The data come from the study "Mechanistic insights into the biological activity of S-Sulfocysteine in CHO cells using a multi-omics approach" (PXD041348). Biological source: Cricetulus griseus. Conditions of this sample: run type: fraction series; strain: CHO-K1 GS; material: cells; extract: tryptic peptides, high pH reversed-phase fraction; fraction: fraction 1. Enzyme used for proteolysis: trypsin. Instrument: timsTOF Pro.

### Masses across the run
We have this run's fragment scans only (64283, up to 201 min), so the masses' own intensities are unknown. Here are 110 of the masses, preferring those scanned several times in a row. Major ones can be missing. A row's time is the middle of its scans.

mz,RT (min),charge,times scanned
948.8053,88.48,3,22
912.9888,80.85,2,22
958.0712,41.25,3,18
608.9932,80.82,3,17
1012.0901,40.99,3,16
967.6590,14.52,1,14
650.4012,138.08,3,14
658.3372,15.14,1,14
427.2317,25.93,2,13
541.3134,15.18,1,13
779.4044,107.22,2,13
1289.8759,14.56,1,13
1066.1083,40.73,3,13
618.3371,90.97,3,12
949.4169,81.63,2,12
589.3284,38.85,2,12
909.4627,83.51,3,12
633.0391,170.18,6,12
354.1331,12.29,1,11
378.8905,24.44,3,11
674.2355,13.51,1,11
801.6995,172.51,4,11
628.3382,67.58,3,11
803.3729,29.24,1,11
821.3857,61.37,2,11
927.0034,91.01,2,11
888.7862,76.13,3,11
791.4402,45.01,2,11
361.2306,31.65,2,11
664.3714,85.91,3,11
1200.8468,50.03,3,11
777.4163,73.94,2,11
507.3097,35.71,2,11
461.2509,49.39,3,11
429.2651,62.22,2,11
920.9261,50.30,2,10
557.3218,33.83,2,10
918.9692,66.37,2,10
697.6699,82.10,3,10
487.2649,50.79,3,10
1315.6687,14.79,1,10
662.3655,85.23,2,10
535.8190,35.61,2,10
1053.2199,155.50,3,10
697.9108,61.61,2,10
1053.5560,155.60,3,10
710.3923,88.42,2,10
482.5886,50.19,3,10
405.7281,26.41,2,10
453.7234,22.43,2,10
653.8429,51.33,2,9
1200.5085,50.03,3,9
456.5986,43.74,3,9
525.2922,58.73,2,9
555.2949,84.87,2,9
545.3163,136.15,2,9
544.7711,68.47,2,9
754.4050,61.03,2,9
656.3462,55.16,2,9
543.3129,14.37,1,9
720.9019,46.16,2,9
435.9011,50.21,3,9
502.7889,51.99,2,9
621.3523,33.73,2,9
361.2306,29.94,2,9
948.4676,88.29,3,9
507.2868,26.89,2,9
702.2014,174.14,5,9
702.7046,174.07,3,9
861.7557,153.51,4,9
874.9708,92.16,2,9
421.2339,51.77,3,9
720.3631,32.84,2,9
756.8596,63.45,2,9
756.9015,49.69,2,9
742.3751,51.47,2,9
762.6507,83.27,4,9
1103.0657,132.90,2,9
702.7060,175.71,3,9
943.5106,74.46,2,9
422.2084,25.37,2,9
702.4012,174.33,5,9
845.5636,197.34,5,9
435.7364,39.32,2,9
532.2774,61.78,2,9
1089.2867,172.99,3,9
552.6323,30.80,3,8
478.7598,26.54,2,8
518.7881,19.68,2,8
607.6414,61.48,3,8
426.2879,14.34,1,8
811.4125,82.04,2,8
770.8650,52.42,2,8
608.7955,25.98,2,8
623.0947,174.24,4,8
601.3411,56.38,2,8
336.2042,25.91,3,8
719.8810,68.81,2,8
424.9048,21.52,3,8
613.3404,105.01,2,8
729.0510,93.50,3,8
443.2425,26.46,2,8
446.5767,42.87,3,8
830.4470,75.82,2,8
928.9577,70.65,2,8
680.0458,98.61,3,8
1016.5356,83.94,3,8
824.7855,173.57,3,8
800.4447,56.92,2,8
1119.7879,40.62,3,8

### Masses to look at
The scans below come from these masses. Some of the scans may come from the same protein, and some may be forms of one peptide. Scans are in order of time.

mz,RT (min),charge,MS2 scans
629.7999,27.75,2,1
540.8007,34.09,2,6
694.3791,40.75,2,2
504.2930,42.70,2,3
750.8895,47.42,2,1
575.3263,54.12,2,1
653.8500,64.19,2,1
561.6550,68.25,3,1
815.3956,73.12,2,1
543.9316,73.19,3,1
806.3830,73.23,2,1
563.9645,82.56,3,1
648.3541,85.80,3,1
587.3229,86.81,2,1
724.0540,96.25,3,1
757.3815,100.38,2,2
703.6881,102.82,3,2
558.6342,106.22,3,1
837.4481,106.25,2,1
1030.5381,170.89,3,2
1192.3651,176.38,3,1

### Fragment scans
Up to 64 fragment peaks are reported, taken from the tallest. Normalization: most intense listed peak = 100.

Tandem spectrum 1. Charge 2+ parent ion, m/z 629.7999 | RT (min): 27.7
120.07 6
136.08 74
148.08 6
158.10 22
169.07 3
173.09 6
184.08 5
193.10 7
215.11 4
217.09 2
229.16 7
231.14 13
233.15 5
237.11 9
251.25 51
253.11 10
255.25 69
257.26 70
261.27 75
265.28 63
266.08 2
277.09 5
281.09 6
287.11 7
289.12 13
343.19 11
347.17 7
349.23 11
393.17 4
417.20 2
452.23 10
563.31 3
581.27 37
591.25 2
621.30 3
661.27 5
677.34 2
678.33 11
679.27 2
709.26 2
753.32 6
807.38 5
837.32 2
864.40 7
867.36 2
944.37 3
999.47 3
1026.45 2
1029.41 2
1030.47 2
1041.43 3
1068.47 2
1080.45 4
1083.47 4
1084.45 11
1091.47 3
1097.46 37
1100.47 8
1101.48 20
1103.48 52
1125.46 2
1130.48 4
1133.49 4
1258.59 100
Putative peptide: [+304.2071]-SNGDEGYGR
Match confidence: high
Source protein: Anaphase-promoting complex subunit 5 (I79_004289, G3H244)
Interpreted peaks:
120.07 6 ?
136.08 74 imm Y
148.08 6 ?
158.10 22 ?
169.07 3 ?
173.09 6 ?
184.08 5 ?
193.10 7 ?
215.11 4 ?
217.09 2 ?
229.16 7 ?
231.14 13 ?
233.15 5 ?
237.11 9 ?
251.25 51 ?
253.11 10 ?
255.25 69 ?
257.26 70 ?
261.27 75 ?
265.28 63 ?
266.08 2 ?
277.09 5 ?
281.09 6 ?
287.11 7 ?
289.12 13 ?
343.19 11 ?
347.17 7 ?
349.23 11 ?
393.17 4 ?
417.20 2 ?
452.23 10 y4
563.31 3 b3
581.27 37 y5
591.25 2 ?
621.30 3 ?
661.27 5 ?
677.34 2 ?
678.33 11 b4
679.27 2 y6-NH3
709.26 2 ?
753.32 6 y7
807.38 5 b5
837.32 2 ?
864.40 7 b6
867.36 2 y8
944.37 3 ?
999.47 3 ?
1026.45 2 ?
1029.41 2 ?
1030.47 2 ?
1041.43 3 ?
1068.47 2 ?
1080.45 4 ?
1083.47 4 ?
1084.45 11 ?
1091.47 3 ?
1097.46 37 ?
1100.47 8 ?
1101.48 20 ?
1103.48 52 ?
1125.46 2 ?
1130.48 4 ?
1133.49 4 ?
1258.59 100 prec

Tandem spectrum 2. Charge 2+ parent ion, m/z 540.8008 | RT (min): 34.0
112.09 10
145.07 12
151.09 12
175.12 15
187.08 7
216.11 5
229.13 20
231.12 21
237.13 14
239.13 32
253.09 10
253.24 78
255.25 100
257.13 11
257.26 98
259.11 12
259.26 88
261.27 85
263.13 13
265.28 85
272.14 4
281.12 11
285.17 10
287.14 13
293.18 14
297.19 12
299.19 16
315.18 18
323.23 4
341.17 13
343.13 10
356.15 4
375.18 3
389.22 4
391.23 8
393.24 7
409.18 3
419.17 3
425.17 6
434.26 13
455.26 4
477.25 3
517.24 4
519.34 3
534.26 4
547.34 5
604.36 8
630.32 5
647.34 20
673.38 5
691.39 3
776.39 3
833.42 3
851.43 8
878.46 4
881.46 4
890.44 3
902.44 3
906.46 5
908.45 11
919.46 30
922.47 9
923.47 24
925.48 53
Putative peptide: [+304.2071]-EIGSTNR
Match confidence: fairly high
Source protein: tRNA (uracil-5-)-methyltransferase homolog A (Trmt2a, G3HEQ2)
Interpreted peaks:
112.09 10 imm R-NH3
145.07 12 ?
151.09 12 ?
175.12 15 ?
187.08 7 ?
216.11 5 ?
229.13 20 ?
231.12 21 ?
237.13 14 ?
239.13 32 ?
253.09 10 ?
253.24 78 ?
255.25 100 ?
257.13 11 ?
257.26 98 ?
259.11 12 ?
259.26 88 ?
261.27 85 ?
263.13 13 ?
265.28 85 ?
272.14 4 y2-NH3
281.12 11 ?
285.17 10 ?
287.14 13 ?
293.18 14 ?
297.19 12 ?
299.19 16 ?
315.18 18 ?
323.23 4 ?
341.17 13 ?
343.13 10 ?
356.15 4 ?
375.18 3 ?
389.22 4 ?
391.23 8 ?
393.24 7 ?
409.18 3 ?
419.17 3 ?
425.17 6 ?
434.26 13 b1
455.26 4 ?
477.25 3 ?
517.24 4 y5-NH3
519.34 3 a2
534.26 4 y5
547.34 5 b2
604.36 8 b3
630.32 5 y6-NH3
647.34 20 y6
673.38 5 b4-H2O
691.39 3 b4
776.39 3 ?
833.42 3 ?
851.43 8 ?
878.46 4 ?
881.46 4 ?
890.44 3 ?
902.44 3 ?
906.46 5 ?
908.45 11 ?
919.46 30 ?
922.47 9 ?
923.47 24 ?
925.48 53 ?

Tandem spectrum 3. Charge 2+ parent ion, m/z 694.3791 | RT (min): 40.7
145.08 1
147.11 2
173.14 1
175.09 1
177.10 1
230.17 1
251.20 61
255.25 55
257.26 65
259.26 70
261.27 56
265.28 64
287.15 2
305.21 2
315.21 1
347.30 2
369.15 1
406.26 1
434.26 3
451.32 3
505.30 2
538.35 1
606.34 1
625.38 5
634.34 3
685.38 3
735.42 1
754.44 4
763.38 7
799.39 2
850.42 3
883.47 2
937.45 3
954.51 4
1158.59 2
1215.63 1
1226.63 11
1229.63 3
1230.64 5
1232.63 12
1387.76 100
Putative peptide: [+304.2071]-EAEESSK[+304.2071]
Match confidence: fairly high
Source protein: Signal recognition particle receptor subunit alpha (Srpra, G3HFJ5)
Interpreted peaks:
145.08 1 ?
147.11 2 ?
173.14 1 ?
175.09 1 ?
177.10 1 ?
230.17 1 ?
251.20 61 ?
255.25 55 ?
257.26 65 ?
259.26 70 ?
261.27 56 ?
265.28 64 ?
287.15 2 ?
305.21 2 ?
315.21 1 ?
347.30 2 ?
369.15 1 ?
406.26 1 a1
434.26 3 b1
451.32 3 y1
505.30 2 b2
538.35 1 y2
606.34 1 a3
625.38 5 y3
634.34 3 b3
685.38 3 prec-H2O++
735.42 1 ?
754.44 4 y4
763.38 7 b4
799.39 2 ?
850.42 3 b5
883.47 2 y5
937.45 3 b6
954.51 4 y6
1158.59 2 ?
1215.63 1 ?
1226.63 11 ?
1229.63 3 ?
1230.64 5 ?
1232.63 12 ?
1387.76 100 prec

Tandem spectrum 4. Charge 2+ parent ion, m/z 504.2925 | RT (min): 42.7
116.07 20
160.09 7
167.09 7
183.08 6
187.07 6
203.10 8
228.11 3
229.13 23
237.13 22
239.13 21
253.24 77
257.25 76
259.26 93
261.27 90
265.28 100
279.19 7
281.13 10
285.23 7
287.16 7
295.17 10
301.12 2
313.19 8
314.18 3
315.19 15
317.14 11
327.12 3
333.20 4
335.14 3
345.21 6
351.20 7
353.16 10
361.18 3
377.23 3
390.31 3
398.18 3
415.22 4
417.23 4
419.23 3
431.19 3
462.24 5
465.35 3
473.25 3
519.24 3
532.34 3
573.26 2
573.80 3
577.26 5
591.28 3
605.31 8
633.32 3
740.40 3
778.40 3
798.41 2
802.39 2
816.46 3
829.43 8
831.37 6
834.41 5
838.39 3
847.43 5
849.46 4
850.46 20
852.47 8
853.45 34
Putative peptide: no peptide assigned

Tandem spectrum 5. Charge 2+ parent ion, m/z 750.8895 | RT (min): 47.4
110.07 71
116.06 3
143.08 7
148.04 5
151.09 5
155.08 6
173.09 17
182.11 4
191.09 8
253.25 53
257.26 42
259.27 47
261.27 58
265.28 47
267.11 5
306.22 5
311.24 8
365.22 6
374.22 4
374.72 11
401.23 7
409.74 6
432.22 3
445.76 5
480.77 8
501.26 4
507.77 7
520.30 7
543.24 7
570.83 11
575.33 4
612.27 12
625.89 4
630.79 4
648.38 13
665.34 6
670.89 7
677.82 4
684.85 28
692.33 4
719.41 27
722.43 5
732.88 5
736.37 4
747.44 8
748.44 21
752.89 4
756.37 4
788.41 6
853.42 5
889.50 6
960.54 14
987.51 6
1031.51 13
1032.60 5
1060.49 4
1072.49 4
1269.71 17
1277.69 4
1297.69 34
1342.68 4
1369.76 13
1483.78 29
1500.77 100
Putative peptide: [+304.2071]-SQQVAAAAHEAN
Match confidence: high
Source protein: Bromodomain PHD finger transcription factor (A0A8C2MH82)
Interpreted peaks:
110.07 71 imm H
116.06 3 ?
143.08 7 ?
148.04 5 ?
151.09 5 ?
155.08 6 ?
173.09 17 ?
182.11 4 ?
191.09 8 ?
253.25 53 ?
257.26 42 ?
259.27 47 ?
261.27 58 ?
265.28 47 ?
267.11 5 ?
306.22 5 ?
311.24 8 ?
365.22 6 ?
374.22 4 ?
374.72 11 ?
401.23 7 ?
409.74 6 ?
432.22 3 ?
445.76 5 ?
480.77 8 ?
501.26 4 ?
507.77 7 ?
520.30 7 b2
543.24 7 ?
570.83 11 ?
575.33 4 ?
612.27 12 y6
625.89 4 ?
630.79 4 ?
648.38 13 ?
665.34 6 ?
670.89 7 ?
677.82 4 ?
684.85 28 b11++
692.33 4 ?
719.41 27 ?
722.43 5 ?
732.88 5 ?
736.37 4 ?
747.44 8 b4
748.44 21 ?
752.89 4 ?
756.37 4 ?
788.41 6 ?
853.42 5 y9
889.50 6 b6
960.54 14 b7
987.51 6 ?
1031.51 13 ?
1032.60 5 ?
1060.49 4 ?
1072.49 4 ?
1269.71 17 ?
1277.69 4 ?
1297.69 34 b10
1342.68 4 ?
1369.76 13 ?
1483.78 29 ?
1500.77 100 prec

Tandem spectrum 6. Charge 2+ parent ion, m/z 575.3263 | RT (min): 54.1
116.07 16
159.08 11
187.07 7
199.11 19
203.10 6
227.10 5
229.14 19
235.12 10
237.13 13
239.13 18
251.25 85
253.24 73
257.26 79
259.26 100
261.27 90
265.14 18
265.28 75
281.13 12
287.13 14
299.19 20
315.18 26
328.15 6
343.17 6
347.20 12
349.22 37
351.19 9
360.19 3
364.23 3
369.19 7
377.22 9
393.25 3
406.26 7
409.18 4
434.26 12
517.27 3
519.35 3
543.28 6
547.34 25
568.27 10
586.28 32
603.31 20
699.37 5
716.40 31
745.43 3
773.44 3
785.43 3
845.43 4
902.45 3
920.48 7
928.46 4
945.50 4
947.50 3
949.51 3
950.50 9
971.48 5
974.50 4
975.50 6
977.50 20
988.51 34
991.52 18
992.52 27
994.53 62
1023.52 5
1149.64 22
Putative peptide: [+304.2071]-EIPETTR
Match confidence: medium
Source protein: U4/U6 small nuclear ribonucleoprotein Prp4 (Prpf4, G3HI03), if the peptide is right
Interpreted peaks:
116.07 16 ?
159.08 11 ?
187.07 7 ?
199.11 19 ?
203.10 6 ?
227.10 5 ?
229.14 19 ?
235.12 10 ?
237.13 13 ?
239.13 18 ?
251.25 85 ?
253.24 73 ?
257.26 79 ?
259.26 100 ?
261.27 90 ?
265.14 18 ?
265.28 75 ?
281.13 12 ?
287.13 14 ?
299.19 20 ?
315.18 26 ?
328.15 6 ?
343.17 6 ?
347.20 12 ?
349.22 37 ?
351.19 9 ?
360.19 3 y3-NH3
364.23 3 ?
369.19 7 ?
377.22 9 y3
393.25 3 ?
406.26 7 a1
409.18 4 ?
434.26 12 b1
517.27 3 ?
519.35 3 a2
543.28 6 ?
547.34 25 b2
568.27 10 ?
586.28 32 y5-NH3
603.31 20 y5
699.37 5 y6-NH3
716.40 31 y6
745.43 3 ?
773.44 3 b4
785.43 3 ?
845.43 4 ?
902.45 3 ?
920.48 7 ?
928.46 4 ?
945.50 4 ?
947.50 3 ?
949.51 3 ?
950.50 9 ?
971.48 5 ?
974.50 4 ?
975.50 6 ?
977.50 20 ?
988.51 34 ?
991.52 18 ?
992.52 27 ?
994.53 62 ?
1023.52 5 ?
1149.64 22 prec

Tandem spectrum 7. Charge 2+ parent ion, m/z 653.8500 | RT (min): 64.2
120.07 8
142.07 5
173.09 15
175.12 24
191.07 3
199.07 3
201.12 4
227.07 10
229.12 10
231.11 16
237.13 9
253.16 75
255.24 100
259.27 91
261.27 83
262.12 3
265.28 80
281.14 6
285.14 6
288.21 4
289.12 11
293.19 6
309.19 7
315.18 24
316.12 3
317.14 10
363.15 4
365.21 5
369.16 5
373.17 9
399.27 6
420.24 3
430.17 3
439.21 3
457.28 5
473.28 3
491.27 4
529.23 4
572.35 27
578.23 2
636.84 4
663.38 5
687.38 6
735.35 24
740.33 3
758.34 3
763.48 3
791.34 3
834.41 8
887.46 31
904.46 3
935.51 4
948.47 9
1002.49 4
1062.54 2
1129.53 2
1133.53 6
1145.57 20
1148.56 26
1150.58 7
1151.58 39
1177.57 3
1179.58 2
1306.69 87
Putative peptide: [+304.2071]-DAEDVNLAR
Match confidence: fairly high
Source protein: tRNA (uracil-5-)-methyltransferase homolog A (Trmt2a, G3HEQ2)
Interpreted peaks:
120.07 8 ?
142.07 5 ?
173.09 15 ?
175.12 24 y1
191.07 3 ?
199.07 3 ?
201.12 4 ?
227.07 10 ?
229.12 10 ?
231.11 16 ?
237.13 9 ?
253.16 75 ?
255.24 100 ?
259.27 91 ?
261.27 83 ?
262.12 3 ?
265.28 80 ?
281.14 6 ?
285.14 6 ?
288.21 4 ?
289.12 11 ?
293.19 6 ?
309.19 7 ?
315.18 24 ?
316.12 3 ?
317.14 10 ?
363.15 4 ?
365.21 5 ?
369.16 5 ?
373.17 9 ?
399.27 6 ?
420.24 3 b1
430.17 3 ?
439.21 3 ?
457.28 5 ?
473.28 3 y4
491.27 4 b2
529.23 4 ?
572.35 27 y5
578.23 2 ?
636.84 4 ?
663.38 5 ?
687.38 6 y6
735.35 24 b4
740.33 3 ?
758.34 3 ?
763.48 3 ?
791.34 3 ?
834.41 8 b5
887.46 31 y8
904.46 3 ?
935.51 4 ?
948.47 9 b6
1002.49 4 ?
1062.54 2 ?
1129.53 2 ?
1133.53 6 ?
1145.57 20 ?
1148.56 26 ?
1150.58 7 ?
1151.58 39 ?
1177.57 3 ?
1179.58 2 ?
1306.69 87 prec

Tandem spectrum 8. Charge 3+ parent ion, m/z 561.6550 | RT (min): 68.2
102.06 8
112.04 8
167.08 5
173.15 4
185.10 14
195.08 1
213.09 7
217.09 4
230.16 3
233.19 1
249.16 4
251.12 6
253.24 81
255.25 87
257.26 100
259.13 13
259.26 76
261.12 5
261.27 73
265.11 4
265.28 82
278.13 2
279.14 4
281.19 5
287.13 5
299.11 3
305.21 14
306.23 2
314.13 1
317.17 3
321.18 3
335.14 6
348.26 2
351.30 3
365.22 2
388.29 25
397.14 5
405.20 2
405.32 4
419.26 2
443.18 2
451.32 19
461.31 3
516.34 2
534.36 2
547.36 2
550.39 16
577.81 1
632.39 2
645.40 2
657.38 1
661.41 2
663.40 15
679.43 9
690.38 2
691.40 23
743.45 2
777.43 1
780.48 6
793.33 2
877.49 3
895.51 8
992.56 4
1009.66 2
Putative peptide: [+42.0106]-SEK[+304.2071]PDTEVK[+304.2071]
Match confidence: fairly high
Source protein: tRNA (uracil-5-)-methyltransferase homolog A (Trmt2a, G3HEQ2)
Interpreted peaks:
102.06 8 ?
112.04 8 ?
167.08 5 ?
173.15 4 ?
185.10 14 ?
195.08 1 ?
213.09 7 ?
217.09 4 ?
230.16 3 ?
233.19 1 ?
249.16 4 ?
251.12 6 ?
253.24 81 ?
255.25 87 ?
257.26 100 ?
259.13 13 ?
259.26 76 ?
261.12 5 ?
261.27 73 ?
265.11 4 ?
265.28 82 ?
278.13 2 ?
279.14 4 ?
281.19 5 ?
287.13 5 ?
299.11 3 ?
305.21 14 intact tag
306.23 2 ?
314.13 1 ?
317.17 3 ?
321.18 3 ?
335.14 6 ?
348.26 2 ?
351.30 3 ?
365.22 2 ?
388.29 25 ?
397.14 5 ?
405.20 2 ?
405.32 4 ?
419.26 2 ?
443.18 2 ?
451.32 19 y1
461.31 3 ?
516.34 2 ?
534.36 2 ?
547.36 2 ?
550.39 16 y2
577.81 1 ?
632.39 2 ?
645.40 2 ?
657.38 1 ?
661.41 2 ?
663.40 15 a3
679.43 9 y3
690.38 2 ?
691.40 23 b3
743.45 2 ?
777.43 1 ?
780.48 6 y4
793.33 2 ?
877.49 3 y5-H2O
895.51 8 y5
992.56 4 y6
1009.66 2 ?

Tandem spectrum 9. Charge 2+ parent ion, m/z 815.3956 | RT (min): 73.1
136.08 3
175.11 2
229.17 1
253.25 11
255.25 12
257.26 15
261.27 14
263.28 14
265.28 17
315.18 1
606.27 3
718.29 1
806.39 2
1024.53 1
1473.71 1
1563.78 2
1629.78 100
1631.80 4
Putative peptide: [+304.2071]-ALENYEPC[+57.0215]SSR
Match confidence: low
Source protein: Protein O-glucosyltransferase 1 (Poglut1, A0A8C2M524), if the peptide is right
Interpreted peaks:
136.08 3 imm Y
175.11 2 ?
229.17 1 ?
253.25 11 ?
255.25 12 ?
257.26 15 ?
261.27 14 ?
263.28 14 ?
265.28 17 ?
315.18 1 ?
606.27 3 y5
718.29 1 y6-NH3
806.39 2 prec-H2O++
1024.53 1 b6
1473.71 1 ?
1563.78 2 ?
1629.78 100 prec
1631.80 4 ?

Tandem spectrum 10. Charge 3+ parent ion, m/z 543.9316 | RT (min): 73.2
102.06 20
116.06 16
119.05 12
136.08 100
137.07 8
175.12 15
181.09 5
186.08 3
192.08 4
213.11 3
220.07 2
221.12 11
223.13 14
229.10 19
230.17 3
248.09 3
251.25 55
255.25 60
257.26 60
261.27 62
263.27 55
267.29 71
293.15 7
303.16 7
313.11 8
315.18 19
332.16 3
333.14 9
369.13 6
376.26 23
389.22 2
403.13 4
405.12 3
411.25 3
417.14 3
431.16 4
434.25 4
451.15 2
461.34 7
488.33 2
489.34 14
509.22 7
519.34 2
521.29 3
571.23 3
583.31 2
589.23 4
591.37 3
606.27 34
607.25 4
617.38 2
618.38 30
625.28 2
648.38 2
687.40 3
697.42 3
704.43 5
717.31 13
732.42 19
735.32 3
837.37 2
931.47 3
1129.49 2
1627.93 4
Putative peptide: [+304.2071]-ALENYEPC[+57.0215]SSR
Match confidence: high
Source protein: Protein O-glucosyltransferase 1 (Poglut1, A0A8C2M524)
Interpreted peaks:
102.06 20 ?
116.06 16 ?
119.05 12 ?
136.08 100 imm Y
137.07 8 ?
175.12 15 y1
181.09 5 ?
186.08 3 ?
192.08 4 ?
213.11 3 ?
220.07 2 ?
221.12 11 ?
223.13 14 ?
229.10 19 ?
230.17 3 ?
248.09 3 ?
251.25 55 ?
255.25 60 ?
257.26 60 ?
261.27 62 ?
263.27 55 ?
267.29 71 ?
293.15 7 ?
303.16 7 ?
313.11 8 ?
315.18 19 ?
332.16 3 y3-NH3
333.14 9 ?
369.13 6 ?
376.26 23 b1
389.22 2 ?
403.13 4 ?
405.12 3 ?
411.25 3 ?
417.14 3 ?
431.16 4 ?
434.25 4 ?
451.15 2 ?
461.34 7 a2
488.33 2 ?
489.34 14 b2
509.22 7 y4
519.34 2 ?
521.29 3 ?
571.23 3 y9++
583.31 2 ?
589.23 4 y5-NH3
591.37 3 ?
606.27 34 y5
607.25 4 ?
617.38 2 ?
618.38 30 b3
625.28 2 ?
648.38 2 ?
687.40 3 ?
697.42 3 ?
704.43 5 a4
717.31 13 y6-H2O
732.42 19 b4
735.32 3 y6
837.37 2 ?
931.47 3 ?
1129.49 2 ?
1627.93 4 ?

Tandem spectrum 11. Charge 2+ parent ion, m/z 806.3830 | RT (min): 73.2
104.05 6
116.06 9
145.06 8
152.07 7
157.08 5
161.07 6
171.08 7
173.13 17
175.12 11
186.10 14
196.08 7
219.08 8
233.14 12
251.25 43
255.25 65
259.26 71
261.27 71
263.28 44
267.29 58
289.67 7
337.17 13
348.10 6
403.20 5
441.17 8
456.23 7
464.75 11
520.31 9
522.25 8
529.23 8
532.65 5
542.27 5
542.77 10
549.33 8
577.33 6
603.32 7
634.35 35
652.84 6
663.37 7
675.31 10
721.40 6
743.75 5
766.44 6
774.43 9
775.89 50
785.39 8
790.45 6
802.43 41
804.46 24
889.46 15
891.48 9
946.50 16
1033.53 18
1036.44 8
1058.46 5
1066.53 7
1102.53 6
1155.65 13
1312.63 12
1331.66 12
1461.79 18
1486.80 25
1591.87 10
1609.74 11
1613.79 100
Putative peptide: [+304.2071]-SQGGPASGSSLDMN
Match confidence: high
Source protein: Anaphase-promoting complex subunit 5 (I79_004289, G3H244)
Interpreted peaks:
104.05 6 imm M
116.06 9 ?
145.06 8 ?
152.07 7 ?
157.08 5 ?
161.07 6 ?
171.08 7 ?
173.13 17 ?
175.12 11 ?
186.10 14 ?
196.08 7 ?
219.08 8 ?
233.14 12 ?
251.25 43 ?
255.25 65 ?
259.26 71 ?
261.27 71 ?
263.28 44 ?
267.29 58 ?
289.67 7 ?
337.17 13 ?
348.10 6 ?
403.20 5 ?
441.17 8 ?
456.23 7 ?
464.75 11 ?
520.31 9 b2
522.25 8 ?
529.23 8 ?
532.65 5 ?
542.27 5 ?
542.77 10 ?
549.33 8 a3
577.33 6 b3
603.32 7 ?
634.35 35 b4
652.84 6 ?
663.37 7 ?
675.31 10 ?
721.40 6 ?
743.75 5 ?
766.44 6 ?
774.43 9 ?
775.89 50 ?
785.39 8 ?
790.45 6 ?
802.43 41 b6
804.46 24 ?
889.46 15 b7
891.48 9 ?
946.50 16 b8
1033.53 18 b9
1036.44 8 ?
1058.46 5 ?
1066.53 7 ?
1102.53 6 b10-H2O
1155.65 13 ?
1312.63 12 ?
1331.66 12 b12-NH3
1461.79 18 ?
1486.80 25 ?
1591.87 10 ?
1609.74 11 ?
1613.79 100 ?

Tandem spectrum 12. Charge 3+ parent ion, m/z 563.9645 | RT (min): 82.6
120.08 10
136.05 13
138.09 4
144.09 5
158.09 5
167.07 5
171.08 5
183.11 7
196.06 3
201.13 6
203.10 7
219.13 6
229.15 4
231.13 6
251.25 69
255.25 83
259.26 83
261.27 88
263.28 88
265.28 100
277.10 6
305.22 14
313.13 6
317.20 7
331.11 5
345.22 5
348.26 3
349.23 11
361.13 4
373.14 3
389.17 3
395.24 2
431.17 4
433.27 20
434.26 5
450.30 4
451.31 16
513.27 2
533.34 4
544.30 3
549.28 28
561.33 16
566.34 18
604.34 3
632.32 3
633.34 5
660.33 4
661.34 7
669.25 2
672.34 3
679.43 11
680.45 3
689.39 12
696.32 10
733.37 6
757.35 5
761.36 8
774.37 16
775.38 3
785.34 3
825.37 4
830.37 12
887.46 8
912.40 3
Putative peptide: [+304.2071]-EDM[+15.9949]ESVLDK[+304.2071]
Match confidence: fairly high
Source protein: Signal recognition particle receptor subunit alpha (Srpra, G3HFJ5)
Interpreted peaks:
120.08 10 ?
136.05 13 ?
138.09 4 ?
144.09 5 ?
158.09 5 ?
167.07 5 ?
171.08 5 ?
183.11 7 ?
196.06 3 ?
201.13 6 ?
203.10 7 ?
219.13 6 ?
229.15 4 ?
231.13 6 ?
251.25 69 ?
255.25 83 ?
259.26 83 ?
261.27 88 ?
263.28 88 ?
265.28 100 ?
277.10 6 ?
305.22 14 intact tag
313.13 6 ?
317.20 7 ?
331.11 5 ?
345.22 5 ?
348.26 3 ?
349.23 11 ?
361.13 4 ?
373.14 3 ?
389.17 3 ?
395.24 2 ?
431.17 4 ?
433.27 20 y5++
434.26 5 b1
450.30 4 ?
451.31 16 y1
513.27 2 ?
533.34 4 ?
544.30 3 ?
549.28 28 b2
561.33 16 ?
566.34 18 y2
604.34 3 ?
632.32 3 b3-CH4SO
633.34 5 ?
660.33 4 ?
661.34 7 ?
669.25 2 ?
672.34 3 ?
679.43 11 y3
680.45 3 ?
689.39 12 ?
696.32 10 b3
733.37 6 ?
757.35 5 ?
761.36 8 ?
774.37 16 ?
775.38 3 ?
785.34 3 ?
825.37 4 b4
830.37 12 ?
887.46 8 ?
912.40 3 b5

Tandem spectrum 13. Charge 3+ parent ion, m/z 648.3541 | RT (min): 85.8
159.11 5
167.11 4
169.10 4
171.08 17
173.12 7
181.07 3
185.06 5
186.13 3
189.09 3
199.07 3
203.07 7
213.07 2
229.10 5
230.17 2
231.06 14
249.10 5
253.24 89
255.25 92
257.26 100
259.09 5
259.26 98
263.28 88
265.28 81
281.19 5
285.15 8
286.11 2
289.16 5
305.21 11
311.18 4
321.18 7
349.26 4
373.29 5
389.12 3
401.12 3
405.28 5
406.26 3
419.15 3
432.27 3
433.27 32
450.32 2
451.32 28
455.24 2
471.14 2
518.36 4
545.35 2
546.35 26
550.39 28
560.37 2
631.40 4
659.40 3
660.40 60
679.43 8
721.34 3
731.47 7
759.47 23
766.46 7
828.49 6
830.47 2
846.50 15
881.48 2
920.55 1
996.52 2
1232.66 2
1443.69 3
Putative peptide: [+304.2071]-QINVSTDDSEVK[+304.2071]
Match confidence: high
Source protein: U4/U6 small nuclear ribonucleoprotein Prp4 (Prpf4, G3HI03)
Interpreted peaks:
159.11 5 ?
167.11 4 ?
169.10 4 ?
171.08 17 ?
173.12 7 ?
181.07 3 ?
185.06 5 ?
186.13 3 ?
189.09 3 ?
199.07 3 ?
203.07 7 ?
213.07 2 ?
229.10 5 ?
230.17 2 ?
231.06 14 ?
249.10 5 ?
253.24 89 ?
255.25 92 ?
257.26 100 ?
259.09 5 ?
259.26 98 ?
263.28 88 ?
265.28 81 ?
281.19 5 ?
285.15 8 ?
286.11 2 ?
289.16 5 ?
305.21 11 intact tag
311.18 4 ?
321.18 7 ?
349.26 4 ?
373.29 5 ?
389.12 3 ?
401.12 3 ?
405.28 5 ?
406.26 3 ?
419.15 3 ?
432.27 3 ?
433.27 32 b1
450.32 2 ?
451.32 28 y1
455.24 2 ?
471.14 2 ?
518.36 4 a2
545.35 2 ?
546.35 26 b2
550.39 28 y2
560.37 2 ?
631.40 4 ?
659.40 3 ?
660.40 60 b3
679.43 8 y3
721.34 3 ?
731.47 7 a4
759.47 23 b4
766.46 7 y4
828.49 6 b5-H2O
830.47 2 ?
846.50 15 b5
881.48 2 y5
920.55 1 ?
996.52 2 y6
1232.66 2 ?
1443.69 3 ?

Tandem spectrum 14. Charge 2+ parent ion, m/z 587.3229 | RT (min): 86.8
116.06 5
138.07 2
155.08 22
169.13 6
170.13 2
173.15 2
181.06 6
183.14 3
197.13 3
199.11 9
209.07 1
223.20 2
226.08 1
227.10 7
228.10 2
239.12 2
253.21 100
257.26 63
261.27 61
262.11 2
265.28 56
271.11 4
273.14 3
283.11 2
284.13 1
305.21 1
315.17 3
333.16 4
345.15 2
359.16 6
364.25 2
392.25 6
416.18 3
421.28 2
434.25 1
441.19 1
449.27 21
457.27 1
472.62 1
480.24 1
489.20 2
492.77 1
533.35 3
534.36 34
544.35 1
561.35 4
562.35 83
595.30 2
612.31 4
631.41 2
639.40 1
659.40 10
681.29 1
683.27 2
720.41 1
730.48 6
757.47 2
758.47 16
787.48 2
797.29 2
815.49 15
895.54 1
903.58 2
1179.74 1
Putative peptide: [+304.2071]-SGLPVGPEN
Match confidence: high
Source protein: Signal recognition particle receptor subunit alpha (Srpra, G3HFJ5)
Interpreted peaks:
116.06 5 ?
138.07 2 ?
155.08 22 ?
169.13 6 ?
170.13 2 ?
173.15 2 ?
181.06 6 ?
183.14 3 ?
197.13 3 ?
199.11 9 ?
209.07 1 ?
223.20 2 ?
226.08 1 ?
227.10 7 ?
228.10 2 ?
239.12 2 ?
253.21 100 ?
257.26 63 ?
261.27 61 ?
262.11 2 y2
265.28 56 ?
271.11 4 ?
273.14 3 ?
283.11 2 ?
284.13 1 internal GPE
305.21 1 intact tag
315.17 3 ?
333.16 4 ?
345.15 2 ?
359.16 6 y3
364.25 2 a1
392.25 6 b1
416.18 3 y4
421.28 2 ?
434.25 1 ?
441.19 1 ?
449.27 21 b2
457.27 1 ?
472.62 1 ?
480.24 1 ?
489.20 2 ?
492.77 1 ?
533.35 3 ?
534.36 34 a3
544.35 1 ?
561.35 4 ?
562.35 83 b3
595.30 2 ?
612.31 4 ?
631.41 2 a4
639.40 1 ?
659.40 10 b4
681.29 1 ?
683.27 2 ?
720.41 1 ?
730.48 6 a5
757.47 2 ?
758.47 16 b5
787.48 2 ?
797.29 2 ?
815.49 15 b6
895.54 1 ?
903.58 2 ?
1179.74 1 ?

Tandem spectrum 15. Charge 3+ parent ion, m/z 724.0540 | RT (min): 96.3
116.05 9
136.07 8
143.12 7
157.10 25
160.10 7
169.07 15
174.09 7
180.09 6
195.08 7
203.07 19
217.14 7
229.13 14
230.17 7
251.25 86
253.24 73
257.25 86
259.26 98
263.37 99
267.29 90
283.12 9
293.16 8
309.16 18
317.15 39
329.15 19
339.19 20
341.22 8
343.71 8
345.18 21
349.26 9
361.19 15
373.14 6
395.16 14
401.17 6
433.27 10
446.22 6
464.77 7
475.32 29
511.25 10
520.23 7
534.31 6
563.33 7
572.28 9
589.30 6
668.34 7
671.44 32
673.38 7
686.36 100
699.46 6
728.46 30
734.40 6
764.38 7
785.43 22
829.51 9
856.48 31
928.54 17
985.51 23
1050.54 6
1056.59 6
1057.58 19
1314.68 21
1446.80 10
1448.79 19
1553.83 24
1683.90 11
Putative peptide: [+304.2071]-LGPVGEAEQEAVPTQGQR
Match confidence: high
Source protein: DNA-binding protein RFX5 (Rfx5, G3H301)
Interpreted peaks:
116.05 9 ?
136.07 8 ?
143.12 7 ?
157.10 25 ?
160.10 7 ?
169.07 15 ?
174.09 7 ?
180.09 6 ?
195.08 7 ?
203.07 19 ?
217.14 7 ?
229.13 14 ?
230.17 7 ?
251.25 86 ?
253.24 73 ?
257.25 86 ?
259.26 98 ?
263.37 99 ?
267.29 90 ?
283.12 9 ?
293.16 8 ?
309.16 18 ?
317.15 39 ?
329.15 19 ?
339.19 20 ?
341.22 8 ?
343.71 8 ?
345.18 21 ?
349.26 9 ?
361.19 15 ?
373.14 6 ?
395.16 14 ?
401.17 6 ?
433.27 10 ?
446.22 6 ?
464.77 7 ?
475.32 29 b2
511.25 10 ?
520.23 7 ?
534.31 6 ?
563.33 7 ?
572.28 9 y5-NH3
589.30 6 y5
668.34 7 y6-H2O
671.44 32 b4
673.38 7 ?
686.36 100 y6
699.46 6 ?
728.46 30 b5
734.40 6 ?
764.38 7 ?
785.43 22 y7
829.51 9 ?
856.48 31 ?
928.54 17 b7
985.51 23 y9
1050.54 6 ?
1056.59 6 ?
1057.58 19 b8
1314.68 21 b10
1446.80 10 ?
1448.79 19 ?
1553.83 24 ?
1683.90 11 ?

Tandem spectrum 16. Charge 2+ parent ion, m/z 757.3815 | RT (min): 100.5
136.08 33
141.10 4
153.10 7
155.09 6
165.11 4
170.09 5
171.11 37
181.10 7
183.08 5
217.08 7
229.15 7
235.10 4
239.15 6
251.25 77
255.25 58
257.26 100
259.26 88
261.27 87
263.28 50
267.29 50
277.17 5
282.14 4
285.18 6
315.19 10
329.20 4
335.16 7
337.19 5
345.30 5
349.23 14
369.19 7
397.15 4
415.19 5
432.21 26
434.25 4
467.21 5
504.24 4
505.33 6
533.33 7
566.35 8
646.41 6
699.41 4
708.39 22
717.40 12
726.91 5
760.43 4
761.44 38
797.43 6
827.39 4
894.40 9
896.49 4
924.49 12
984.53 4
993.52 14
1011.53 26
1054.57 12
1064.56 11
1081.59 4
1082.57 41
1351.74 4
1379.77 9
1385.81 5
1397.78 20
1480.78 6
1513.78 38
Putative peptide: [+304.2071]-EVLDYSAPTTN
Match confidence: fairly high
Source protein: Signal recognition particle receptor subunit alpha (Srpra, G3HFJ5)
Interpreted peaks:
136.08 33 imm Y
141.10 4 ?
153.10 7 ?
155.09 6 ?
165.11 4 ?
170.09 5 ?
171.11 37 ?
181.10 7 ?
183.08 5 ?
217.08 7 y2-NH3
229.15 7 ?
235.10 4 ?
239.15 6 ?
251.25 77 ?
255.25 58 ?
257.26 100 ?
259.26 88 ?
261.27 87 ?
263.28 50 ?
267.29 50 ?
277.17 5 ?
282.14 4 ?
285.18 6 ?
315.19 10 ?
329.20 4 ?
335.16 7 y3
337.19 5 ?
345.30 5 ?
349.23 14 ?
369.19 7 ?
397.15 4 ?
415.19 5 y4-NH3
432.21 26 y4
434.25 4 b1
467.21 5 ?
504.24 4 ?
505.33 6 a2
533.33 7 b2
566.35 8 ?
646.41 6 b3
699.41 4 ?
708.39 22 ?
717.40 12 ?
726.91 5 ?
760.43 4 ?
761.44 38 b4
797.43 6 ?
827.39 4 ?
894.40 9 ?
896.49 4 ?
924.49 12 b5
984.53 4 ?
993.52 14 b6-H2O
1011.53 26 b6
1054.57 12 a7
1064.56 11 b7-H2O
1081.59 4 ?
1082.57 41 b7
1351.74 4 ?
1379.77 9 ?
1385.81 5 ?
1397.78 20 ?
1480.78 6 ?
1513.78 38 prec

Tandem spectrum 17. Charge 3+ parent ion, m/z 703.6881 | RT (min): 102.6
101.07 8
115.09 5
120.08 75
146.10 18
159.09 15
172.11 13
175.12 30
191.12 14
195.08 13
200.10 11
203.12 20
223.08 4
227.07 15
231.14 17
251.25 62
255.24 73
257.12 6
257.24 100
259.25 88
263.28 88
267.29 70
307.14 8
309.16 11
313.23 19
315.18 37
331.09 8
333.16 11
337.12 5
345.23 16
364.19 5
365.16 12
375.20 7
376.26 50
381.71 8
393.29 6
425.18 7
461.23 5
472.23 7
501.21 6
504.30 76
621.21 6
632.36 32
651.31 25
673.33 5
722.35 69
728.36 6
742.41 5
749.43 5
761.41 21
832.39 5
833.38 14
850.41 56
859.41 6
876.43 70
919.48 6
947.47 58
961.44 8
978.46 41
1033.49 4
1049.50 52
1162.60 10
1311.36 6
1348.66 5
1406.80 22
Putative peptide: [+304.2071]-AQQEDAIAQQAFEEAR
Match confidence: high
Source protein: UPF0183 protein C16orf70-like (I79_016505, G3HZJ9)
Interpreted peaks:
101.07 8 ?
115.09 5 ?
120.08 75 imm F
146.10 18 ?
159.09 15 ?
172.11 13 ?
175.12 30 y1
191.12 14 ?
195.08 13 ?
200.10 11 ?
203.12 20 ?
223.08 4 ?
227.07 15 ?
231.14 17 ?
251.25 62 ?
255.24 73 ?
257.12 6 internal QQ
257.24 100 ?
259.25 88 ?
263.28 88 ?
267.29 70 ?
307.14 8 ?
309.16 11 ?
313.23 19 ?
315.18 37 ?
331.09 8 ?
333.16 11 ?
337.12 5 ?
345.23 16 ?
364.19 5 ?
365.16 12 ?
375.20 7 y3
376.26 50 b1
381.71 8 ?
393.29 6 ?
425.18 7 ?
461.23 5 ?
472.23 7 ?
501.21 6 ?
504.30 76 b2
621.21 6 ?
632.36 32 b3
651.31 25 y5
673.33 5 ?
722.35 69 y6
728.36 6 ?
742.41 5 ?
749.43 5 ?
761.41 21 b4
832.39 5 y7-H2O
833.38 14 y7-NH3
850.41 56 y7
859.41 6 b5-NH3
876.43 70 b5
919.48 6 a6
947.47 58 b6
961.44 8 y8-NH3
978.46 41 y8
1033.49 4 ?
1049.50 52 y9
1162.60 10 y10
1311.36 6 ?
1348.66 5 y12
1406.80 22 ?

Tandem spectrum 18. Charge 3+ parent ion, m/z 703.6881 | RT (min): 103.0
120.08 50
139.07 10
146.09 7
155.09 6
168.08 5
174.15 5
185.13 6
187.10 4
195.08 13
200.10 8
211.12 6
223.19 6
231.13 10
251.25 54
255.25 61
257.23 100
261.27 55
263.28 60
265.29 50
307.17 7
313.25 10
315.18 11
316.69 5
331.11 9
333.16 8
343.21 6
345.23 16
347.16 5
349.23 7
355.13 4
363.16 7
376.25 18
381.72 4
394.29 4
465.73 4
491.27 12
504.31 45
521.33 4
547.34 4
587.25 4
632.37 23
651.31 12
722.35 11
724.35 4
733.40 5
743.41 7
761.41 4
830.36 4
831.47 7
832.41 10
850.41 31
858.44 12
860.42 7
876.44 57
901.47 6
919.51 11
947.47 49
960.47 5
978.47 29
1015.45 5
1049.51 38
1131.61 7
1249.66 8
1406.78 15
The same precursor as scan 17 and at about the same time. Shared peaks include that scan's b4, b5, b6, y5, y6, y7, y8 and y9.
Putative peptide: [+304.2071]-AQQEDAIAQQAFEEAR
Match confidence: high
Source protein: UPF0183 protein C16orf70-like (I79_016505, G3HZJ9)
Interpreted peaks:
120.08 50 imm F
139.07 10 ?
146.09 7 ?
155.09 6 ?
168.08 5 ?
174.15 5 ?
185.13 6 ?
187.10 4 ?
195.08 13 ?
200.10 8 ?
211.12 6 ?
223.19 6 ?
231.13 10 ?
251.25 54 ?
255.25 61 ?
257.23 100 ?
261.27 55 ?
263.28 60 ?
265.29 50 ?
307.17 7 ?
313.25 10 ?
315.18 11 ?
316.69 5 ?
331.11 9 ?
333.16 8 ?
343.21 6 ?
345.23 16 ?
347.16 5 ?
349.23 7 ?
355.13 4 ?
363.16 7 ?
376.25 18 b1
381.72 4 ?
394.29 4 ?
465.73 4 ?
491.27 12 ?
504.31 45 b2
521.33 4 ?
547.34 4 ?
587.25 4 ?
632.37 23 b3
651.31 12 y5
722.35 11 y6
724.35 4 ?
733.40 5 ?
743.41 7 b4-H2O
761.41 4 b4
830.36 4 ?
831.47 7 ?
832.41 10 ?
850.41 31 y7
858.44 12 b5-H2O
860.42 7 ?
876.44 57 b5
901.47 6 ?
919.51 11 ?
947.47 49 b6
960.47 5 y8-H2O
978.47 29 y8
1015.45 5 ?
1049.51 38 y9
1131.61 7 b8
1249.66 8 ?
1406.78 15 ?

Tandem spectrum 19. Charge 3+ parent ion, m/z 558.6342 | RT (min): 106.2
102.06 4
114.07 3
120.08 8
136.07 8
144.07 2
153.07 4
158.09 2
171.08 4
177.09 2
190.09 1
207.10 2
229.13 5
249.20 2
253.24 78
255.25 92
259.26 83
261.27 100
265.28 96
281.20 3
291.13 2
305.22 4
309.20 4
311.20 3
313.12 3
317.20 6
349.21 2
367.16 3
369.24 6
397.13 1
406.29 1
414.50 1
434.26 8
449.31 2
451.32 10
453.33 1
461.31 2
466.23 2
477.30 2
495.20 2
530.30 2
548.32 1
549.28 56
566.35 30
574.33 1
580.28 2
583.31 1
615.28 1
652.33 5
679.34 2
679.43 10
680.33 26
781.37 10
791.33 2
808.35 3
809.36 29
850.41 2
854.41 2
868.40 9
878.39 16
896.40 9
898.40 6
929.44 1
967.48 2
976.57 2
Against scan 12, the neutral mass is about 15.99 Da lighter. Shared peaks include scan 12's b1, b2, y1, y2 and y3. Shifted by that mass: that scan's b3 to 680.33, b4 to 809.36, b5 to 896.40.
Putative peptide: [+304.2071]-EDMESVLDK[+304.2071]
Match confidence: high
Source protein: Signal recognition particle receptor subunit alpha (Srpra, G3HFJ5)
Interpreted peaks:
102.06 4 imm E
114.07 3 ?
120.08 8 ?
136.07 8 ?
144.07 2 ?
153.07 4 ?
158.09 2 ?
171.08 4 ?
177.09 2 ?
190.09 1 ?
207.10 2 ?
229.13 5 ?
249.20 2 ?
253.24 78 ?
255.25 92 ?
259.26 83 ?
261.27 100 ?
265.28 96 ?
281.20 3 ?
291.13 2 ?
305.22 4 ?
309.20 4 ?
311.20 3 ?
313.12 3 ?
317.20 6 ?
349.21 2 ?
367.16 3 ?
369.24 6 ?
397.13 1 ?
406.29 1 ?
414.50 1 ?
434.26 8 b1
449.31 2 ?
451.32 10 y1
453.33 1 ?
461.31 2 ?
466.23 2 ?
477.30 2 ?
495.20 2 ?
530.30 2 ?
548.32 1 ?
549.28 56 b2
566.35 30 y2
574.33 1 ?
580.28 2 ?
583.31 1 ?
615.28 1 ?
652.33 5 a3
679.34 2 ?
679.43 10 y3
680.33 26 b3
781.37 10 a4
791.33 2 ?
808.35 3 ?
809.36 29 b4
850.41 2 ?
854.41 2 ?
868.40 9 ?
878.39 16 b5-H2O
896.40 9 b5
898.40 6 ?
929.44 1 ?
967.48 2 ?
976.57 2 y6-H2O

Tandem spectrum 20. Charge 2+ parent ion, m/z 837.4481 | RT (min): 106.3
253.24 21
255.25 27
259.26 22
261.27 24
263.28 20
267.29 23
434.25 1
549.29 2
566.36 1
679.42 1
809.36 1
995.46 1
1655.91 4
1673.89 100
The same neutral mass as scan 19, in a different charge state and at about the same time. Shared peaks include that scan's b1, b2, b4 and y3.
Putative peptide: [+304.2071]-EDMESVLDK[+304.2071]
Match confidence: fairly high
Source protein: Signal recognition particle receptor subunit alpha (Srpra, G3HFJ5)
Interpreted peaks:
253.24 21 ?
255.25 27 ?
259.26 22 ?
261.27 24 ?
263.28 20 ?
267.29 23 ?
434.25 1 b1
549.29 2 b2
566.36 1 ?
679.42 1 y3
809.36 1 b4
995.46 1 b6
1655.91 4 ?
1673.89 100 prec

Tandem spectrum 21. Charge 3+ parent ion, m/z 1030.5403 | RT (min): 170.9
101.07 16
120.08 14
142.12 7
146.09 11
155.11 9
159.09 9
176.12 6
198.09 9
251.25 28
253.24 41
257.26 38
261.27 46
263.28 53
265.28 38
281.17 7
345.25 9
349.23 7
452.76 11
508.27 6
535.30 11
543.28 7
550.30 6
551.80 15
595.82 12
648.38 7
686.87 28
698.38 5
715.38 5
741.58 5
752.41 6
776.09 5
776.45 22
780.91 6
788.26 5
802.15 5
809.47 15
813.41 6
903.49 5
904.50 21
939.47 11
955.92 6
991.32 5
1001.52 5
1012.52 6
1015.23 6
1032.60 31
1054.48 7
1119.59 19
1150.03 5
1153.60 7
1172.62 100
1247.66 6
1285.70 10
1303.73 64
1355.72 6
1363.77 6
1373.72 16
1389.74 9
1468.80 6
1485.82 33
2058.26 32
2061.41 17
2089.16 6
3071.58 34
Putative peptide: [+304.2071]-TEIQQQSALSLLNGTFDFQNDFLR
Match confidence: fairly high
Source protein: Signal recognition particle receptor subunit alpha (Srpra, G3HFJ5)
Interpreted peaks:
101.07 16 imm Q
120.08 14 imm F
142.12 7 ?
146.09 11 ?
155.11 9 ?
159.09 9 ?
176.12 6 ?
198.09 9 ?
251.25 28 ?
253.24 41 ?
257.26 38 ?
261.27 46 ?
263.28 53 ?
265.28 38 ?
281.17 7 ?
345.25 9 ?
349.23 7 ?
452.76 11 ?
508.27 6 ?
535.30 11 b2
543.28 7 ?
550.30 6 y4
551.80 15 ?
595.82 12 ?
648.38 7 b3
686.87 28 ?
698.38 5 ?
715.38 5 ?
741.58 5 ?
752.41 6 ?
776.09 5 ?
776.45 22 b4
780.91 6 ?
788.26 5 ?
802.15 5 ?
809.47 15 ?
813.41 6 ?
903.49 5 ?
904.50 21 b5
939.47 11 y7
955.92 6 ?
991.32 5 ?
1001.52 5 ?
1012.52 6 ?
1015.23 6 ?
1032.60 31 ?
1054.48 7 y8
1119.59 19 b7
1150.03 5 ?
1153.60 7 ?
1172.62 100 b8-H2O
1247.66 6 ?
1285.70 10 b9-H2O
1303.73 64 b9
1355.72 6 ?
1363.77 6 ?
1373.72 16 b10-NH3
1389.74 9 ?
1468.80 6 ?
1485.82 33 b11-H2O
2058.26 32 ?
2061.41 17 ?
2089.16 6 ?
3071.58 34 ?

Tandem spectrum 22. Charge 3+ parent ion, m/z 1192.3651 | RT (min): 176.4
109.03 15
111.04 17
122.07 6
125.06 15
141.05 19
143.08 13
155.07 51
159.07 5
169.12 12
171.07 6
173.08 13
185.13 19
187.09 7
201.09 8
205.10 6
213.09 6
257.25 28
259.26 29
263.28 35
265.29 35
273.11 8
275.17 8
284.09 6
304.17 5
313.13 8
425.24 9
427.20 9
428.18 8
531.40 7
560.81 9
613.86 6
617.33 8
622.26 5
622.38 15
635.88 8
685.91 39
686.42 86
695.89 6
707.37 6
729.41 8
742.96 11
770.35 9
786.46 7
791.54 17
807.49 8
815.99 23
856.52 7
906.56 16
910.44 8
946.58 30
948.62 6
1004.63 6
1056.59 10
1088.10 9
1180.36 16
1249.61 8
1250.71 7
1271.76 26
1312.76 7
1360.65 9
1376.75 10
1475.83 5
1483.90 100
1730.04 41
Putative peptide: [+304.2071]-LITVNTPDLVLFVGEALVGNEAVDQLVK[+304.2071]
Match confidence: fairly high
Source protein: Signal recognition particle receptor subunit alpha (Srpra, G3HFJ5)
Interpreted peaks:
109.03 15 ?
111.04 17 ?
122.07 6 ?
125.06 15 ?
141.05 19 ?
143.08 13 ?
155.07 51 ?
159.07 5 ?
169.12 12 ?
171.07 6 ?
173.08 13 ?
185.13 19 ?
187.09 7 ?
201.09 8 ?
205.10 6 ?
213.09 6 ?
257.25 28 ?
259.26 29 ?
263.28 35 ?
265.29 35 ?
273.11 8 ?
275.17 8 ?
284.09 6 ?
304.17 5 internal FVG
313.13 8 ?
425.24 9 internal PDLV
427.20 9 ?
428.18 8 internal NTPD
531.40 7 ?
560.81 9 ?
613.86 6 ?
617.33 8 ?
622.26 5 ?
622.38 15 ?
635.88 8 ?
685.91 39 ?
686.42 86 ?
695.89 6 ?
707.37 6 ?
729.41 8 y11-H2O++
742.96 11 ?
770.35 9 ?
786.46 7 y12-NH3++
791.54 17 y4
807.49 8 ?
815.99 23 ?
856.52 7 ?
906.56 16 y5
910.44 8 ?
946.58 30 b6
948.62 6 ?
1004.63 6 ?
1056.59 10 ?
1088.10 9 ?
1180.36 16 ?
1249.61 8 ?
1250.71 7 ?
1271.76 26 b9
1312.76 7 ?
1360.65 9 ?
1376.75 10 y10
1475.83 5 y11
1483.90 100 b11
1730.04 41 b13

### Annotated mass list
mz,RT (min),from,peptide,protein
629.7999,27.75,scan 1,[+304.2071]-SNGDEGYGR,Anaphase-promoting complex subunit 5 (G3H244)
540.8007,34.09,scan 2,[+304.2071]-EIGSTNR,Trmt2a
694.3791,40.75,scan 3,[+304.2071]-EAEESSK[+304.2071],Srpra
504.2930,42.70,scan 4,unknown,-
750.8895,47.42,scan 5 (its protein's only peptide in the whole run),[+304.2071]-SQQVAAAAHEAN,Bromodomain PHD finger transcription factor (A0A8C2MH82) (rests on one peptide)
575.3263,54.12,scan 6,[+304.2071]-EIPETTR (uncertain),"Prpf4, if the peptide is right"
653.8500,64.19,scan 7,[+304.2071]-DAEDVNLAR,Trmt2a
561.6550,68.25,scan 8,[+42.0106]-SEK[+304.2071]PDTEVK[+304.2071],Trmt2a
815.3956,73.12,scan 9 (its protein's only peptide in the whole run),[+304.2071]-ALENYEPC[+57.0215]SSR (uncertain),"Poglut1, if the peptide is right (rests on one peptide)"
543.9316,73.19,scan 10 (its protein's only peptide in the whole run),[+304.2071]-ALENYEPC[+57.0215]SSR,Poglut1 (rests on one peptide)
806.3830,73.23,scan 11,[+304.2071]-SQGGPASGSSLDMN,Anaphase-promoting complex subunit 5 (G3H244)
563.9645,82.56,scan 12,[+304.2071]-EDM[+15.9949]ESVLDK[+304.2071],Srpra
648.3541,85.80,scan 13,[+304.2071]-QINVSTDDSEVK[+304.2071],Prpf4
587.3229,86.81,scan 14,[+304.2071]-SGLPVGPEN,Srpra
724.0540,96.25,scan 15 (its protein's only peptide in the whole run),[+304.2071]-LGPVGEAEQEAVPTQGQR,Rfx5 (rests on one peptide)
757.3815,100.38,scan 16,[+304.2071]-EVLDYSAPTTN,Srpra
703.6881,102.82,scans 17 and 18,[+304.2071]-AQQEDAIAQQAFEEAR,UPF0183 protein C16orf70-like (G3HZJ9)
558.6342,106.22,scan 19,[+304.2071]-EDMESVLDK[+304.2071],Srpra
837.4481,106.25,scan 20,[+304.2071]-EDMESVLDK[+304.2071],Srpra
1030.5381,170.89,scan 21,[+304.2071]-TEIQQQSALSLLNGTFDFQNDFLR,Srpra
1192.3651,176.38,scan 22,[+304.2071]-LITVNTPDLVLFVGEALVGNEAVDQLVK[+304.2071],Srpra

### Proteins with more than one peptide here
- Scans 1 and 11: 2 peptides of Anaphase-promoting complex subunit 5 (I79_004289, G3H244). These scans cover residues 269-277 and 796-809 of its 1188 residues.
- Scans 2, 7 and 8: 3 peptides of tRNA (uracil-5-)-methyltransferase homolog A (Trmt2a, G3HEQ2). These scans cover residues 2-10, 15-23 and 202-208 of its 625 residues.
- Scans 3, 12, 14, 16, 19, 20, 21 and 22: 6 peptides of Signal recognition particle receptor subunit alpha (Srpra, G3HFJ5). These scans cover residues 96-119, 123-129, 192-200, 256-266, 334-342 and 536-563 of its 636 residues.